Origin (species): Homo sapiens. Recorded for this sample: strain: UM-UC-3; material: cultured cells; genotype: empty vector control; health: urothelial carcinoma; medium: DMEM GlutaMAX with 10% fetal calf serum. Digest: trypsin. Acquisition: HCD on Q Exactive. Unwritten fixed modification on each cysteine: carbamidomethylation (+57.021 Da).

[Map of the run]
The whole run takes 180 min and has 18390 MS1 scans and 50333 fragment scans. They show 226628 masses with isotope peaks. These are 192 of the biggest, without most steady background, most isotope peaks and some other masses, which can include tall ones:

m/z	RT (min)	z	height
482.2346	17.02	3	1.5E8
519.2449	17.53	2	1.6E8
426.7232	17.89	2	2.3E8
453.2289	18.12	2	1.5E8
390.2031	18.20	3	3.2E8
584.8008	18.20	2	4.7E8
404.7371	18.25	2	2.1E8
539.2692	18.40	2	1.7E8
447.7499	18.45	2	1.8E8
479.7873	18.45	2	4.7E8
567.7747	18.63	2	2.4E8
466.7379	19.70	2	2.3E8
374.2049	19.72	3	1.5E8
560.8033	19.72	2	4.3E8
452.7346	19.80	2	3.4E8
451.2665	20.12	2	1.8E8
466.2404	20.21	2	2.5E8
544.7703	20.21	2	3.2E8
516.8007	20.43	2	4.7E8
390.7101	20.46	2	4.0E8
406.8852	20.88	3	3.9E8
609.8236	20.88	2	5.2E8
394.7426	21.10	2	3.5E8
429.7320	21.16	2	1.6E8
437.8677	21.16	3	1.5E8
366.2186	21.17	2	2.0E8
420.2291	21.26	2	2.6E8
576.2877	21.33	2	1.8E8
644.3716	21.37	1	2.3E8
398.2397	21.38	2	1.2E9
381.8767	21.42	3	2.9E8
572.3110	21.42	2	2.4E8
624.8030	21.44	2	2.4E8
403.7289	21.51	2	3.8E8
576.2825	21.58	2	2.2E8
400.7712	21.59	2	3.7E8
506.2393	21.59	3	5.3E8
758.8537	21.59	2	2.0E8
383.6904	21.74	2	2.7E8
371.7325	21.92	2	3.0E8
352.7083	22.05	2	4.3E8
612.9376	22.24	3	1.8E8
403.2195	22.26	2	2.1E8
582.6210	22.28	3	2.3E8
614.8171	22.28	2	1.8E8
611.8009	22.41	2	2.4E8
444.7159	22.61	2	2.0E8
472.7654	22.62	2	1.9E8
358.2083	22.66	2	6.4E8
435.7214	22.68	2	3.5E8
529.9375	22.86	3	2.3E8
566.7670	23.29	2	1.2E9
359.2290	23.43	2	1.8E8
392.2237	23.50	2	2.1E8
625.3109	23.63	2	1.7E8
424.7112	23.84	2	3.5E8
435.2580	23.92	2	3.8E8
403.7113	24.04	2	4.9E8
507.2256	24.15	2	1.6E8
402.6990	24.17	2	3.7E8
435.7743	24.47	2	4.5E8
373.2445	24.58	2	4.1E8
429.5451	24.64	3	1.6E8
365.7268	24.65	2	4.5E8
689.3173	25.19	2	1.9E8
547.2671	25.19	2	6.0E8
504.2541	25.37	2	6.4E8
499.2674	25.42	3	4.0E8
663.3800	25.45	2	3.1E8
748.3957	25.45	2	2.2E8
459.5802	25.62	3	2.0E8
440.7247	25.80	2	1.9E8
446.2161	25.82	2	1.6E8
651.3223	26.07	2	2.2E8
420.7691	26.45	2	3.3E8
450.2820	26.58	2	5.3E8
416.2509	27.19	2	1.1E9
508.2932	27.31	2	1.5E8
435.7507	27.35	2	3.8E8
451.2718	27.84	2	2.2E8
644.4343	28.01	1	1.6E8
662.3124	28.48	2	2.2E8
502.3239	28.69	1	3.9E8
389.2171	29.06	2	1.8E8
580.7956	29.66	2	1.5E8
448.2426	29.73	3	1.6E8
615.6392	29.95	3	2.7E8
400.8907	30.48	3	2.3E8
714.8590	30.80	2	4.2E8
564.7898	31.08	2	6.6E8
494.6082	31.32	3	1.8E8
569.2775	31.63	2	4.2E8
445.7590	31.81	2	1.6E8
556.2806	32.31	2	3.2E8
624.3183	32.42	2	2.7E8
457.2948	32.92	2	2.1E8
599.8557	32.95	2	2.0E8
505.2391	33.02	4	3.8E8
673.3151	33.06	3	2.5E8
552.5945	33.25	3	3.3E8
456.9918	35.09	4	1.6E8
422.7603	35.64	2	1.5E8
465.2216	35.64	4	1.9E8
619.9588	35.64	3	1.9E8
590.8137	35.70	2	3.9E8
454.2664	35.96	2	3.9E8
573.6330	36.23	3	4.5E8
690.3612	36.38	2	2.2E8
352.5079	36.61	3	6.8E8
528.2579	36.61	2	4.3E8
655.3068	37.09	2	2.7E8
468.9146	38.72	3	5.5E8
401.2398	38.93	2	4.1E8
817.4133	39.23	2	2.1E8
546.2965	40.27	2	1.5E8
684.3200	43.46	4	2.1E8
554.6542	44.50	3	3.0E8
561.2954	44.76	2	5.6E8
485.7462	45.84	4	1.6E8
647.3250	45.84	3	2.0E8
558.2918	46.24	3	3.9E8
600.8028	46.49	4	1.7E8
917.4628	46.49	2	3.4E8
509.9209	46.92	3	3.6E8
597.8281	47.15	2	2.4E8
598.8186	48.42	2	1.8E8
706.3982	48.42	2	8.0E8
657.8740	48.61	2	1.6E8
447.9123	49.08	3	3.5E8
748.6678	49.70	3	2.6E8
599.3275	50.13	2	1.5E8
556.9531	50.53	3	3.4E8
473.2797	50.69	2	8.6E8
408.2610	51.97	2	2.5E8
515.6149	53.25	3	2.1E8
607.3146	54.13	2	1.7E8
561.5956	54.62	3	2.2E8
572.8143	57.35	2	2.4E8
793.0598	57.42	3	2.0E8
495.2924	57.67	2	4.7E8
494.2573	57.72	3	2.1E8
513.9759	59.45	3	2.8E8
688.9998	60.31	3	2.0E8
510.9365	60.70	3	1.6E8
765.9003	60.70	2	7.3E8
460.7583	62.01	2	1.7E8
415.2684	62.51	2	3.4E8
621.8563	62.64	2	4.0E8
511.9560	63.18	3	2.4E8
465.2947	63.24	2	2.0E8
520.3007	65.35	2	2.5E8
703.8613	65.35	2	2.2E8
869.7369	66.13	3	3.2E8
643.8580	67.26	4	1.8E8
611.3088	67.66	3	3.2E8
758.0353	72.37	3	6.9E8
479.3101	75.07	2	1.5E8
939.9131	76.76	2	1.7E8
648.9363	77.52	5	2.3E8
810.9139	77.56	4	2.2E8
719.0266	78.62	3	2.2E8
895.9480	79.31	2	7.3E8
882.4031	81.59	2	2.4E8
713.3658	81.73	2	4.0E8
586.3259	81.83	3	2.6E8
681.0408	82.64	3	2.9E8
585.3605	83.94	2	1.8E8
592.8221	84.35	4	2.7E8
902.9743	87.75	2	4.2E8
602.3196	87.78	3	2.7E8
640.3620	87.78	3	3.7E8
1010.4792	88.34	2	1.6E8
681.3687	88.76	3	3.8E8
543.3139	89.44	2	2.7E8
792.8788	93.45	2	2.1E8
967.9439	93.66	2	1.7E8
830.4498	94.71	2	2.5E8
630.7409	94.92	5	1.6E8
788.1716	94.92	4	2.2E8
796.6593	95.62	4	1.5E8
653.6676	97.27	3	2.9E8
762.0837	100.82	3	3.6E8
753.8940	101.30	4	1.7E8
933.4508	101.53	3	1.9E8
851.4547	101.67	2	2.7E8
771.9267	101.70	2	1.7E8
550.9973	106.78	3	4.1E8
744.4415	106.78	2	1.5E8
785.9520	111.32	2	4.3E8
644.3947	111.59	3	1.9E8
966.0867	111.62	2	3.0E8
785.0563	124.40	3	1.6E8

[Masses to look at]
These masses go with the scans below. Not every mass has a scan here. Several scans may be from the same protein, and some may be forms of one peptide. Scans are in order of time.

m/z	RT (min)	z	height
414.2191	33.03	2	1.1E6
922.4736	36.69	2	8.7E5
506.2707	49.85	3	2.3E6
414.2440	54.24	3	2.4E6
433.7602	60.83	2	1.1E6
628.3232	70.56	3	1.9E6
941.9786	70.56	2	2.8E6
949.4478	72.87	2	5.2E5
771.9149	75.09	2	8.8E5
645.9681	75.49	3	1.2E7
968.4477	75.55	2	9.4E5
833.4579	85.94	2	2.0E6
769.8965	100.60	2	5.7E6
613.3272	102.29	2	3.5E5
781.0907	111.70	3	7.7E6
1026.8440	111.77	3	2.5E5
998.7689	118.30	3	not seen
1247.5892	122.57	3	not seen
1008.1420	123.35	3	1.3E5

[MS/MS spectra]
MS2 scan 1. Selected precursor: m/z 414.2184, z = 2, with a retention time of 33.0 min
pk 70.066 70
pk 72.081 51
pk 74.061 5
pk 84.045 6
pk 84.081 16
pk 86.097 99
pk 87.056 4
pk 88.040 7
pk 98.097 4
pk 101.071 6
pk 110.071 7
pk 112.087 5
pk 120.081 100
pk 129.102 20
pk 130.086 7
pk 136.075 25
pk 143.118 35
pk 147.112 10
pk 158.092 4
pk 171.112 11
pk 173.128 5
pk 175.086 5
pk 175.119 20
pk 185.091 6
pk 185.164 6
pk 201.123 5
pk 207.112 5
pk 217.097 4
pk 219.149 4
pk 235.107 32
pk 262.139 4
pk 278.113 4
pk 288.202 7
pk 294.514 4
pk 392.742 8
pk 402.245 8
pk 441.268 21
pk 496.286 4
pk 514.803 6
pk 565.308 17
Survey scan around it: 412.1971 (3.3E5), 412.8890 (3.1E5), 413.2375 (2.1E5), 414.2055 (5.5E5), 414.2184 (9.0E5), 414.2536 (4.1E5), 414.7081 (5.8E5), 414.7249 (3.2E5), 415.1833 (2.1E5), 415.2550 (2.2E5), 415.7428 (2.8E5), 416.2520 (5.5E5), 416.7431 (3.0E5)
Peptide call: FSAFLDK [95%]
Fragment assignments:
mz,ion
84.081,imm(K-NH3)
86.097,imm(L/I)
88.040,imm(D)
120.081,imm(F)
129.102,y1-H2O
130.086,y1-NH3
147.112,y1
207.112,a2
217.097,b2-H2O
235.107,b2
262.139,y2

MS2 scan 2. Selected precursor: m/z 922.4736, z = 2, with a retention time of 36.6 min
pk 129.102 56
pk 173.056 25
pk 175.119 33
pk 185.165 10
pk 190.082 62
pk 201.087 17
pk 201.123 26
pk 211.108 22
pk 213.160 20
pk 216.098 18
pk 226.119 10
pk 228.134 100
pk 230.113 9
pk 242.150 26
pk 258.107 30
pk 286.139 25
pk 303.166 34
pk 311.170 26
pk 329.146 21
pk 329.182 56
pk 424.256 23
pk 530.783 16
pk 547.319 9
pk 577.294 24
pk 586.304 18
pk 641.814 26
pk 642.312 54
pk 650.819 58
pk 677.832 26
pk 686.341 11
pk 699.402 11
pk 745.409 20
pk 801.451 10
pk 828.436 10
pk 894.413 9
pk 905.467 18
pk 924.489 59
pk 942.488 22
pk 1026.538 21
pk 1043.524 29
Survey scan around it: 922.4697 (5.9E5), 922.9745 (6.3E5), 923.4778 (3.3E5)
Peptide call: INTLKEENTQEAAVLNG [99%]
Fragment assignments:
mz,ion
173.056,y2-NH3
185.165,VL-CO internal
190.082,y2
201.087,EA internal
211.108,b2-NH3
213.160,VL internal
216.098,NT internal
228.134,b2
230.113,TQ internal
242.150,AAV internal
258.107,QE internal
286.139,y3-NH3
303.166,y3
311.170,b3-H2O
329.146,QEA internal
329.182,b3
424.256,b4-H2O
577.294,b10-H2O++
586.304,b10++
641.814,b11-H2O++
642.312,b11-NH3++
650.819,b11++
677.832,b12-NH3++
686.341,b12++
699.402,b6
942.488,b8

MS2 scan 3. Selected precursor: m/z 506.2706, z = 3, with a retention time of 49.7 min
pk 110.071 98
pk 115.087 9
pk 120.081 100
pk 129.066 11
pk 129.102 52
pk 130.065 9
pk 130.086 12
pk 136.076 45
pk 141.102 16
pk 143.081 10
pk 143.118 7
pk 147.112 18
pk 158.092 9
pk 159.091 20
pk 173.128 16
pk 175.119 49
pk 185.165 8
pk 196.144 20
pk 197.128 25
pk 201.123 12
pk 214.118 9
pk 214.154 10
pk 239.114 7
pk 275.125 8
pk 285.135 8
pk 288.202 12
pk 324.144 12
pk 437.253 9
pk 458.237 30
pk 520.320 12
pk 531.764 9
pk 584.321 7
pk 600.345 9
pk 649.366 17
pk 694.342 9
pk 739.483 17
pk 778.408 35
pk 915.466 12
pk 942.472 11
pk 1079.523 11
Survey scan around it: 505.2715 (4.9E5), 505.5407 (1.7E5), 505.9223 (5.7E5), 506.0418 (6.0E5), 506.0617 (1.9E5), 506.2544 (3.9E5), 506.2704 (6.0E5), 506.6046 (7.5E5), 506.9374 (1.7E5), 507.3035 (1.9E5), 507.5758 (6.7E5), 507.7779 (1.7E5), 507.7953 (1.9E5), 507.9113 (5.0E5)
Peptide call: QLAAAFHEEFVVR [99%]
Fragment assignments:
mz,ion
110.071,imm(H)
115.087,AA-CO internal
120.081,imm(F)
143.081,AA internal
158.092,y1-NH3
175.119,y1
214.118,AAA internal
214.154,a2
285.135,FH internal
437.253,b5-H2O
458.237,y7++
520.320,y4
584.321,b6-H2O
649.366,y5
778.408,y6
915.466,y7

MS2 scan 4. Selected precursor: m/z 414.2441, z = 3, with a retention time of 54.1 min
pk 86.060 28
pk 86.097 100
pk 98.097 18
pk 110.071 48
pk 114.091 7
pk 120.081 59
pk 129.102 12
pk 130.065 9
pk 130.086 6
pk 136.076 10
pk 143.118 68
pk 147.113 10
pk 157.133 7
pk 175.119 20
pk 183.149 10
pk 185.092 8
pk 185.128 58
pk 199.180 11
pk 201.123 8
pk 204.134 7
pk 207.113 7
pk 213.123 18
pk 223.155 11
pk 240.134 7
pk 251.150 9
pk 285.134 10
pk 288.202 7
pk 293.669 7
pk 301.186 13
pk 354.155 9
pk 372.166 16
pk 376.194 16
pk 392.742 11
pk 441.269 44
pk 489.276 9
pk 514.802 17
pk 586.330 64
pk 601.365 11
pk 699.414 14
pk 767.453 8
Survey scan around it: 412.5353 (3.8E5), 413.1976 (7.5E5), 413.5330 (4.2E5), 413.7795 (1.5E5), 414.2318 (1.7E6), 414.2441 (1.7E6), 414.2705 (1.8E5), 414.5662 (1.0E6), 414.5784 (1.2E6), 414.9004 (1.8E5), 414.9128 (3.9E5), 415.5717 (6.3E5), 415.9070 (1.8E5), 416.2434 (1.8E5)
Peptide call: VTIRASRGQPR [90%]
Fragment assignments:
mz,ion
86.097,imm(L/I)
175.119,y1
201.123,b2
392.742,b7++
767.453,b7-NH3

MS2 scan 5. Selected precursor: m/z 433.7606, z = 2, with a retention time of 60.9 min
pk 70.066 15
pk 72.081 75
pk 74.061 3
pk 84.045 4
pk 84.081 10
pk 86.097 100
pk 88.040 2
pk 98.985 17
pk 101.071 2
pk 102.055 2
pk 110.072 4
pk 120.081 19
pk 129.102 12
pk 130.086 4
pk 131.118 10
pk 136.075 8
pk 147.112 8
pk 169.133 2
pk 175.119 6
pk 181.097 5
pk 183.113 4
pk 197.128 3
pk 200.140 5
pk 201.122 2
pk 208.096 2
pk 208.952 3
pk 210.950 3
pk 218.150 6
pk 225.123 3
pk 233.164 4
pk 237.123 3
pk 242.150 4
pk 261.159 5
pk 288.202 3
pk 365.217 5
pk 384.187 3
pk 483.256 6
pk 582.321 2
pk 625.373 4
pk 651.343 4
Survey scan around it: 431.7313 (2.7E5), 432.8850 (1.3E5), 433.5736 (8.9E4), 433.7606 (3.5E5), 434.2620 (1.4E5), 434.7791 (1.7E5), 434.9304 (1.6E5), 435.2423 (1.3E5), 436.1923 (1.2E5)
Peptide call: LQFLFAK [98%]
Fragment assignments:
mz,ion
84.045,imm(Q-NH3)
84.081,imm(K-NH3)
86.097,imm(L/I)
101.071,imm(Q)
120.081,imm(F)
129.102,y1-H2O
130.086,y1-NH3
147.112,y1
200.140,y2-H2O
201.122,y2-NH3
218.150,y2
225.123,b2-NH3
233.164,FL-CO internal
242.150,b2
261.159,FL internal
365.217,y3
625.373,y5

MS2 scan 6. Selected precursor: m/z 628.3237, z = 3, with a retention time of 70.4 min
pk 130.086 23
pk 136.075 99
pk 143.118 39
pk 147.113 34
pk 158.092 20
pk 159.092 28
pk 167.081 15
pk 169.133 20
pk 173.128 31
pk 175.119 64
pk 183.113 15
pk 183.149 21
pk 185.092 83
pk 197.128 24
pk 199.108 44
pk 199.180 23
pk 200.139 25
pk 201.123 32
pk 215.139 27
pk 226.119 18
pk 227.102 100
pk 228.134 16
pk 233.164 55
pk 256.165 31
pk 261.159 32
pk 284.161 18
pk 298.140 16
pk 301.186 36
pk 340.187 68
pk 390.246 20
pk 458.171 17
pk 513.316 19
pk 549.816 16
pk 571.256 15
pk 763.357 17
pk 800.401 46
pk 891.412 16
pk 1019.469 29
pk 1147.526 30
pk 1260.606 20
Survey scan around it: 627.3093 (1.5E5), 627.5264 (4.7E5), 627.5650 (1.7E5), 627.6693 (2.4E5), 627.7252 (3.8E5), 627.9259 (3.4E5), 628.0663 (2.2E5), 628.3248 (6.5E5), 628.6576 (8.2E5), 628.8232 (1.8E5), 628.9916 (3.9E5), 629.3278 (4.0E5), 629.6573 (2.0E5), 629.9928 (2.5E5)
Peptide call: [Acetyl]-AAVPELLQQQEEDRSK [99%]
Fragment assignments:
mz,ion
130.086,y1-NH3
147.113,y1
167.081,b2-H2O
185.092,b2
256.165,a3
284.161,b3
340.187,PEL internal
390.246,y3
763.357,y6
800.401,y13++
891.412,y7
1019.469,y8
1147.526,y9
1260.606,y10

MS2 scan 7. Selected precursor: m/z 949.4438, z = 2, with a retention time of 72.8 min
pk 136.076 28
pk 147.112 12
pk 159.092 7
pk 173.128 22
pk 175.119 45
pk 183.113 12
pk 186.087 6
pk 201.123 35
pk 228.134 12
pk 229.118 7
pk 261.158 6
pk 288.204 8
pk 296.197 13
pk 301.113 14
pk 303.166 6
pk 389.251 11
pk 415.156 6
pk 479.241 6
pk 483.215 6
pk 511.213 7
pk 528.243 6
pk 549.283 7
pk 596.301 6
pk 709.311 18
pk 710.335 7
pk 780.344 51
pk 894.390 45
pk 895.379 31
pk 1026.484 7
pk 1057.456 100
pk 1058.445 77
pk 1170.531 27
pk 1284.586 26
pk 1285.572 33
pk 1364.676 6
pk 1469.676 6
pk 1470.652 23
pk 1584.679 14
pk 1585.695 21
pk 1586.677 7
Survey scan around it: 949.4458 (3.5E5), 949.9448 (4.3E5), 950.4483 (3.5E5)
Peptide call: LSLDGQNIYNACCTLR [99%]
Fragment assignments:
mz,ion
136.076,imm(Y)
173.128,a2
175.119,y1
183.113,b2-H2O
186.087,GQ internal
201.123,b2
228.134,NI internal
229.118,LD internal
288.204,y2
296.197,b3-H2O
301.113,DGQ internal
389.251,y3
415.156,DGQN internal
549.283,y4
596.301,b6-H2O
709.311,y5
710.335,b7-H2O
780.344,y6
894.390,y7
1057.456,y8
1170.531,y9
1284.586,y10
1469.676,y12
1584.679,y13
1585.695,y13 M+1

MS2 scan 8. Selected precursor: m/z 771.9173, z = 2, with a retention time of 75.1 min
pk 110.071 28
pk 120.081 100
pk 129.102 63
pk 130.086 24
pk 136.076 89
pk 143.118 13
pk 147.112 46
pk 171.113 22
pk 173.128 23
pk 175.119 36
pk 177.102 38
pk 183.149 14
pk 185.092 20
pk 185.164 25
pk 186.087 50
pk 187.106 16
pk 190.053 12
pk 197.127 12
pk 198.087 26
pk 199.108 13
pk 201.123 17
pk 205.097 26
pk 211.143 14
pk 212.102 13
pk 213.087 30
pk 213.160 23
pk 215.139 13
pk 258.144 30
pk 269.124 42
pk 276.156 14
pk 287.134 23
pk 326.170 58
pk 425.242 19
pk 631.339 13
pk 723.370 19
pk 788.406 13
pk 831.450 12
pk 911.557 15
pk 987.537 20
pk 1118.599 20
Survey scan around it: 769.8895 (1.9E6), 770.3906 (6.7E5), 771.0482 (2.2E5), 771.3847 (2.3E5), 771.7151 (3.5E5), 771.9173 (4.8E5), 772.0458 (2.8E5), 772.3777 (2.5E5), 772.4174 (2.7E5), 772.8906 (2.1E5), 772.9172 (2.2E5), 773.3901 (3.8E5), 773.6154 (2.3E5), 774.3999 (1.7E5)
Peptide call: DPIVMGVTVEAGQVK [99%]
Fragment assignments:
mz,ion
129.102,y1-H2O
130.086,y1-NH3
147.112,y1
185.092,a2
213.087,b2
258.144,GVT internal
326.170,b3
425.242,b4
631.339,y6
831.450,y8
987.537,y10
1118.599,y11

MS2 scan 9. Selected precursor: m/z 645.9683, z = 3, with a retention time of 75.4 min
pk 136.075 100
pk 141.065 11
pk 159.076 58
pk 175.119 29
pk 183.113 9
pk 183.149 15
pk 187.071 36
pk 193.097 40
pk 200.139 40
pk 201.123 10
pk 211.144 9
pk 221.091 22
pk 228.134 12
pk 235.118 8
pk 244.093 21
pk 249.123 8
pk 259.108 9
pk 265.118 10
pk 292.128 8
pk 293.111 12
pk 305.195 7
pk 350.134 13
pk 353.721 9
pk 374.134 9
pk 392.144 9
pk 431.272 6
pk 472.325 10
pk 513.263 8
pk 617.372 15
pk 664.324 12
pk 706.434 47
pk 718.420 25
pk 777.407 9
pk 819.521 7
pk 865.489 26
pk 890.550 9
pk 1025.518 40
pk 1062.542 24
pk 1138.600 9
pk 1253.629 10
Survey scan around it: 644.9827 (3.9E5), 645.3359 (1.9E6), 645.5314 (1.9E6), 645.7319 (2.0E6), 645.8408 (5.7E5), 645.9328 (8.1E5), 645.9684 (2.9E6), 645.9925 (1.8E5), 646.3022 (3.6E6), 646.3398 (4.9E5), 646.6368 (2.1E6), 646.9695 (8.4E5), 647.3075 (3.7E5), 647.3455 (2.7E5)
Peptide call: DAGYEFDICFTSVQKR [99%]
Fragment assignments:
mz,ion
136.075,imm(Y)
159.076,a2
175.119,y1
187.071,b2
193.097,GY-CO internal
200.139,VQ-CO internal
221.091,GY internal
228.134,VQ internal
244.093,b3
249.123,FT internal
265.118,YE-CO internal
292.128,AGY internal
293.111,YE internal
350.134,GYE internal
374.134,EFD-H2O internal
392.144,EFD internal
431.272,y3
513.263,y8++
617.372,y5
718.420,y6
865.489,y7
1025.518,y8
1138.600,y9
1253.629,y10

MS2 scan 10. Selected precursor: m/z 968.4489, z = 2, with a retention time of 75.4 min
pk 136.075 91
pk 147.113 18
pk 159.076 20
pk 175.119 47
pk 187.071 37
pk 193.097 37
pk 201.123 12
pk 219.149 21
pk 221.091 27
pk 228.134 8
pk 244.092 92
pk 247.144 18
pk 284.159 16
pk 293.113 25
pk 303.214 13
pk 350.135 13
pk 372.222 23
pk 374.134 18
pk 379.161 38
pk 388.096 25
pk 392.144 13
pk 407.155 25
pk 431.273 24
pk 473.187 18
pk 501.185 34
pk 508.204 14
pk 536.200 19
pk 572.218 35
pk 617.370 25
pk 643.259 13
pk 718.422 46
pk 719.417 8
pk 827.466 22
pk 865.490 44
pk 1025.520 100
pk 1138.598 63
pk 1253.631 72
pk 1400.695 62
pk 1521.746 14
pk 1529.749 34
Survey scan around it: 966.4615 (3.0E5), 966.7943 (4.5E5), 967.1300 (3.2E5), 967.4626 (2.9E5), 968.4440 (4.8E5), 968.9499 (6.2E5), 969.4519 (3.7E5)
Same neutral mass as scan 9, in a different charge state and at about the same time. The peaks in common include scan 9's y1, y3, y5, y6, y7, y8, y9 and y10.
Peptide call: DAGYEFDICFTSVQKR [99%]
Fragment assignments:
mz,ion
136.075,imm(Y)
159.076,a2
175.119,y1
187.071,b2
193.097,GY-CO internal
221.091,GY internal
228.134,VQ internal
244.092,b3
293.113,YE internal
303.214,y2
350.135,GYE internal
374.134,EFD-H2O internal
379.161,a4
392.144,EFD internal
407.155,b4
431.273,y3
508.204,a5
536.200,b5
617.370,y5
718.422,y6
865.490,y7
1025.520,y8
1138.598,y9
1253.631,y10
1400.695,y11
1529.749,y12

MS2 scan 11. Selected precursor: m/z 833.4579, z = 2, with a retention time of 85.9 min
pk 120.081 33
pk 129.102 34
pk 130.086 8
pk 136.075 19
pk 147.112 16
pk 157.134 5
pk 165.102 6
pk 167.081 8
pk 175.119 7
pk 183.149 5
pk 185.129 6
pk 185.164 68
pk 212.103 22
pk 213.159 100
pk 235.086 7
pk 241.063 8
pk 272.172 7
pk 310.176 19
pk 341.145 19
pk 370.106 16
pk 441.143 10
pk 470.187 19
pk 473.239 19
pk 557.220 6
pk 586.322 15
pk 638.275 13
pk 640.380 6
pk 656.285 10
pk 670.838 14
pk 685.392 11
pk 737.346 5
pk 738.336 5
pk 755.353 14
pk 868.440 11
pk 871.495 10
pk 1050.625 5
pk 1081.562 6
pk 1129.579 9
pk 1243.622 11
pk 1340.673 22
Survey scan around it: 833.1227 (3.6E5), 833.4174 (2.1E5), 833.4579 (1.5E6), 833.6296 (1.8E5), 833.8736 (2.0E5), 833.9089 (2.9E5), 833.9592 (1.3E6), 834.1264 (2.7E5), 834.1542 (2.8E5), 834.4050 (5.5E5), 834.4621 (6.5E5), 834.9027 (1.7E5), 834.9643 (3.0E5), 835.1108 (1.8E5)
Peptide call: IVIPNEESVVIYYK [99%]
Fragment assignments:
mz,ion
129.102,y1-H2O
130.086,y1-NH3
136.075,imm(Y)
147.112,y1
185.164,a2
212.103,PN internal
213.159,b2
310.176,y2
341.145,PNE internal
470.187,PNEE internal
473.239,y3
557.220,PNEES internal
586.322,y4
656.285,PNEESV internal
670.838,y11++
685.392,y5
871.495,y7
1129.579,y9
1243.622,y10
1340.673,y11

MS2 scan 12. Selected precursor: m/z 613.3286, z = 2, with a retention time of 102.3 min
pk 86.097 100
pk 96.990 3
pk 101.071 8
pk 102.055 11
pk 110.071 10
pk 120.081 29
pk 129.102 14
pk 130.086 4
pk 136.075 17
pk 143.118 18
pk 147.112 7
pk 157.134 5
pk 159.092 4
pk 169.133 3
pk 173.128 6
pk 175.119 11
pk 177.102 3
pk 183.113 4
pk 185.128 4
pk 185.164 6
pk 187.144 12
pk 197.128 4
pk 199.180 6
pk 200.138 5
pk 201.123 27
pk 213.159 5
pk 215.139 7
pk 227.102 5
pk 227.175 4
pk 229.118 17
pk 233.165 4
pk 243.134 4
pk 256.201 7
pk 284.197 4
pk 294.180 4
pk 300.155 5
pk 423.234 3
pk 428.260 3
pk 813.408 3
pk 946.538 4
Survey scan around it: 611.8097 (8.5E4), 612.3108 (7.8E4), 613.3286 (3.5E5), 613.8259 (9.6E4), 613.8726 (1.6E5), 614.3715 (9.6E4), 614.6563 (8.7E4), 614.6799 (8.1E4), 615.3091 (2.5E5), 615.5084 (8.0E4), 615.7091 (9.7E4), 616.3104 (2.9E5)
Peptide call: DLALYENLFK [99%]
Fragment assignments:
mz,ion
86.097,imm(L/I)
102.055,imm(E)
120.081,imm(F)
129.102,y1-H2O
130.086,y1-NH3
136.075,imm(Y)
147.112,y1
157.134,LA-CO internal
185.128,LA internal
201.123,a2
229.118,b2
294.180,y2
300.155,b3
813.408,y6

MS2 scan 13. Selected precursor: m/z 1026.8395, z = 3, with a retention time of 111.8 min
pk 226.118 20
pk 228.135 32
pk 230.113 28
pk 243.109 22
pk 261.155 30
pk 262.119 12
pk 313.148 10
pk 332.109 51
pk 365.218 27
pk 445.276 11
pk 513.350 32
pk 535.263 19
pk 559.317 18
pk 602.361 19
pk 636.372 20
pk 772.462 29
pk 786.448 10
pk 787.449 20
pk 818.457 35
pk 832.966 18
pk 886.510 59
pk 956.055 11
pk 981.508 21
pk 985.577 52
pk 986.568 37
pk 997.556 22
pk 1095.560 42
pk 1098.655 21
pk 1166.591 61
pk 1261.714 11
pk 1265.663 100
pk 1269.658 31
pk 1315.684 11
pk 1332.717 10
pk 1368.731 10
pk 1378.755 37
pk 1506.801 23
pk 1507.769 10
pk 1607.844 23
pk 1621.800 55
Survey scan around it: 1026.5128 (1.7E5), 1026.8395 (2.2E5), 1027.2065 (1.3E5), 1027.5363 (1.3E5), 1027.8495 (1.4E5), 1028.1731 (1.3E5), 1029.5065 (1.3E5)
Peptide call: ACGYDSLQHLINQNSDYLVNGISLNLR selected as M+1 [30%] or ACGYDSLQHLIN[Deamidated]QNSDYLVNGISLNLR [15%] or ACGYDSLQHLINQN[Deamidated]SDYLVNGISLNLR [10%]
Deamidation and a 13C precursor both add about 1 Da.
Fragment assignments (best match):
mz,ion
602.361,y5
772.462,y7
886.510,y8
985.577,y9
1098.655,y10
1261.714,y11

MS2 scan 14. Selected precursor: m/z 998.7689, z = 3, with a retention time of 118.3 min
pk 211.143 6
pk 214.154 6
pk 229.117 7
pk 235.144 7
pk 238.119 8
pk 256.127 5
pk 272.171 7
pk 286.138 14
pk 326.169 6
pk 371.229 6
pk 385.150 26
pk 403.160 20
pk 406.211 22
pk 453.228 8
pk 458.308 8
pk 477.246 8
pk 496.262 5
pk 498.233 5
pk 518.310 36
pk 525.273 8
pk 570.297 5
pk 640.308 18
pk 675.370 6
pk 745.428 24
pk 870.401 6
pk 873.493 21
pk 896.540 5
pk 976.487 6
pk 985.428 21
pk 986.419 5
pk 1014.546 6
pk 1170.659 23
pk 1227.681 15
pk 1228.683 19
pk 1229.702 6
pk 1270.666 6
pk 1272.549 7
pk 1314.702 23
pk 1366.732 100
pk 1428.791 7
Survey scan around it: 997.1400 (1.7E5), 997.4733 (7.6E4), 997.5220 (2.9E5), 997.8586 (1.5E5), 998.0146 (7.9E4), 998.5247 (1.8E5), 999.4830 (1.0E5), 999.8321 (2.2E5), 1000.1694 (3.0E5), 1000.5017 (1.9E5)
Peptide call: GTPVFTGEVDCTYFFTWDTEYACVK selected as M+1 [90%]
Fragment assignments:
mz,ion
238.119,b3-H2O
256.127,b3
406.211,y3
477.246,y4
640.308,y5
870.401,y7
985.428,y8
1272.549,y10

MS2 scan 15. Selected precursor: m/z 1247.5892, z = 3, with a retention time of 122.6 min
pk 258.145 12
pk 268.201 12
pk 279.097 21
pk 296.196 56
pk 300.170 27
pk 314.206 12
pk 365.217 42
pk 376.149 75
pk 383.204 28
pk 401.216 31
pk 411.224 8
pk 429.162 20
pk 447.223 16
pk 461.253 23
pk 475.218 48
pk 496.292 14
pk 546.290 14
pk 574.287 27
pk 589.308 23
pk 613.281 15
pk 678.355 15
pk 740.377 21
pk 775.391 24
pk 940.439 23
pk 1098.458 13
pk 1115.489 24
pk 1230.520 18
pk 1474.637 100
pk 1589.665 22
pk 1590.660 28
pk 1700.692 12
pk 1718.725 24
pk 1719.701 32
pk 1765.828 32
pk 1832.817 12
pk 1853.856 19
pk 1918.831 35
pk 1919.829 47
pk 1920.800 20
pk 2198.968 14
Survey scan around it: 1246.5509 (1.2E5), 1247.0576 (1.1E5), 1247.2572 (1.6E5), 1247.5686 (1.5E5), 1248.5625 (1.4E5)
Peptide call: LWTLVSDPDTDALICWSPSGNSFHVFDQGQFAK selected as M+2 [60%]
Fragment assignments:
mz,ion
296.196,TLV-H2O internal
300.170,b2
314.206,TLV internal
365.217,y3
383.204,b3-H2O
401.216,b3
429.162,DPDT internal
496.292,b4-H2O
613.281,PDTDAL internal
678.355,y6
1765.828,y16
2198.968,y19

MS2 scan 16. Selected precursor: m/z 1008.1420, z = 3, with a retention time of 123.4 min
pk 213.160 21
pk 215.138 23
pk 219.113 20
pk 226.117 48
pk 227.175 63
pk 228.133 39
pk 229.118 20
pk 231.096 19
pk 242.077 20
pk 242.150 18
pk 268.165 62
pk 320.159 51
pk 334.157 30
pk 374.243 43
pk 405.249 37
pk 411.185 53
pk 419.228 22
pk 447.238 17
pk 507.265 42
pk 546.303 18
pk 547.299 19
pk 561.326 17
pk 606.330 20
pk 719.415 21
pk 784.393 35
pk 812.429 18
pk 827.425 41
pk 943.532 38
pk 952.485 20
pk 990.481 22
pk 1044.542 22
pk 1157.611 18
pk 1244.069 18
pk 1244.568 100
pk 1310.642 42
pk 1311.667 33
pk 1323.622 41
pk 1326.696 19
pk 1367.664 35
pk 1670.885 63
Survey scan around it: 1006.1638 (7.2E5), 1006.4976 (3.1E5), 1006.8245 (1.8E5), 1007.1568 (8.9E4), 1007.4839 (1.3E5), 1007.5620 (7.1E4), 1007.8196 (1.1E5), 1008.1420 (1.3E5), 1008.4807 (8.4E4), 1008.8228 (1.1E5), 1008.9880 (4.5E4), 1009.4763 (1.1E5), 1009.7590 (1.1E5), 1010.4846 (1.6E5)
Peptide call: DREAELLYFADVCAGPGGFSEYVLWR selected as M+2 [60%]
Fragment assignments:
mz,ion
827.425,b7
952.485,y7
990.481,b8
1310.642,y11
1323.622,b11
1367.664,y12

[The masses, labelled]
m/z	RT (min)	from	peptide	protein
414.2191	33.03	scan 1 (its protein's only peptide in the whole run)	FSAFLDK	ALG13 (rests on one peptide)
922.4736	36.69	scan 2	INTLKEENTQEAAVLNG	FXR1
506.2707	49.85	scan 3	QLAAAFHEEFVVR	FXR1
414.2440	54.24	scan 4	VTIRASRGQPR	POGZ
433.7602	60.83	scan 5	LQFLFAK	POGZ
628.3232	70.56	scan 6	[Acetyl]-AAVPELLQQQEEDRSK	SNX5
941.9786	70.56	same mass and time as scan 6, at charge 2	[Acetyl]-AAVPELLQQQEEDRSK	SNX5
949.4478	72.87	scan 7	LSLDGQNIYNACCTLR	PTBP1
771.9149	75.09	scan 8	DPIVMGVTVEAGQVK	EIF5B
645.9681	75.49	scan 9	DAGYEFDICFTSVQKR	PGAM1
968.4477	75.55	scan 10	DAGYEFDICFTSVQKR	PGAM1
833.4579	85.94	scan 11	IVIPNEESVVIYYK	MTREX
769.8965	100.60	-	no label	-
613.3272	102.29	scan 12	DLALYENLFK	AFG2B
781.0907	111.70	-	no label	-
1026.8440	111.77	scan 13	ACGYDSLQHLINQNSDYLVNGISLNLR selected as M+1 (only a guess)	TTI1, if the peptide is right
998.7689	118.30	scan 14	GTPVFTGEVDCTYFFTWDTEYACVK selected as M+1	IGF2R
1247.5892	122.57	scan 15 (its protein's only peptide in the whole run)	LWTLVSDPDTDALICWSPSGNSFHVFDQGQFAK selected as M+2 (uncertain)	HSF1, if the peptide is right (rests on one peptide)
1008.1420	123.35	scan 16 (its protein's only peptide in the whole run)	DREAELLYFADVCAGPGGFSEYVLWR selected as M+2 (uncertain)	CMTR1, if the peptide is right (rests on one peptide)

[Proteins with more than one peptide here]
- Scans 2 and 3: 2 peptides of RNA-binding protein FXR1 (FXR1, P51114). These scans cover residues 214-226 and 603-619 of its 621 residues.
- Scans 4 and 5: 2 peptides of Pogo transposable element with ZNF domain (POGZ, Q7Z3K3). These scans cover residues 654-660 and 688-698 of its 1410 residues.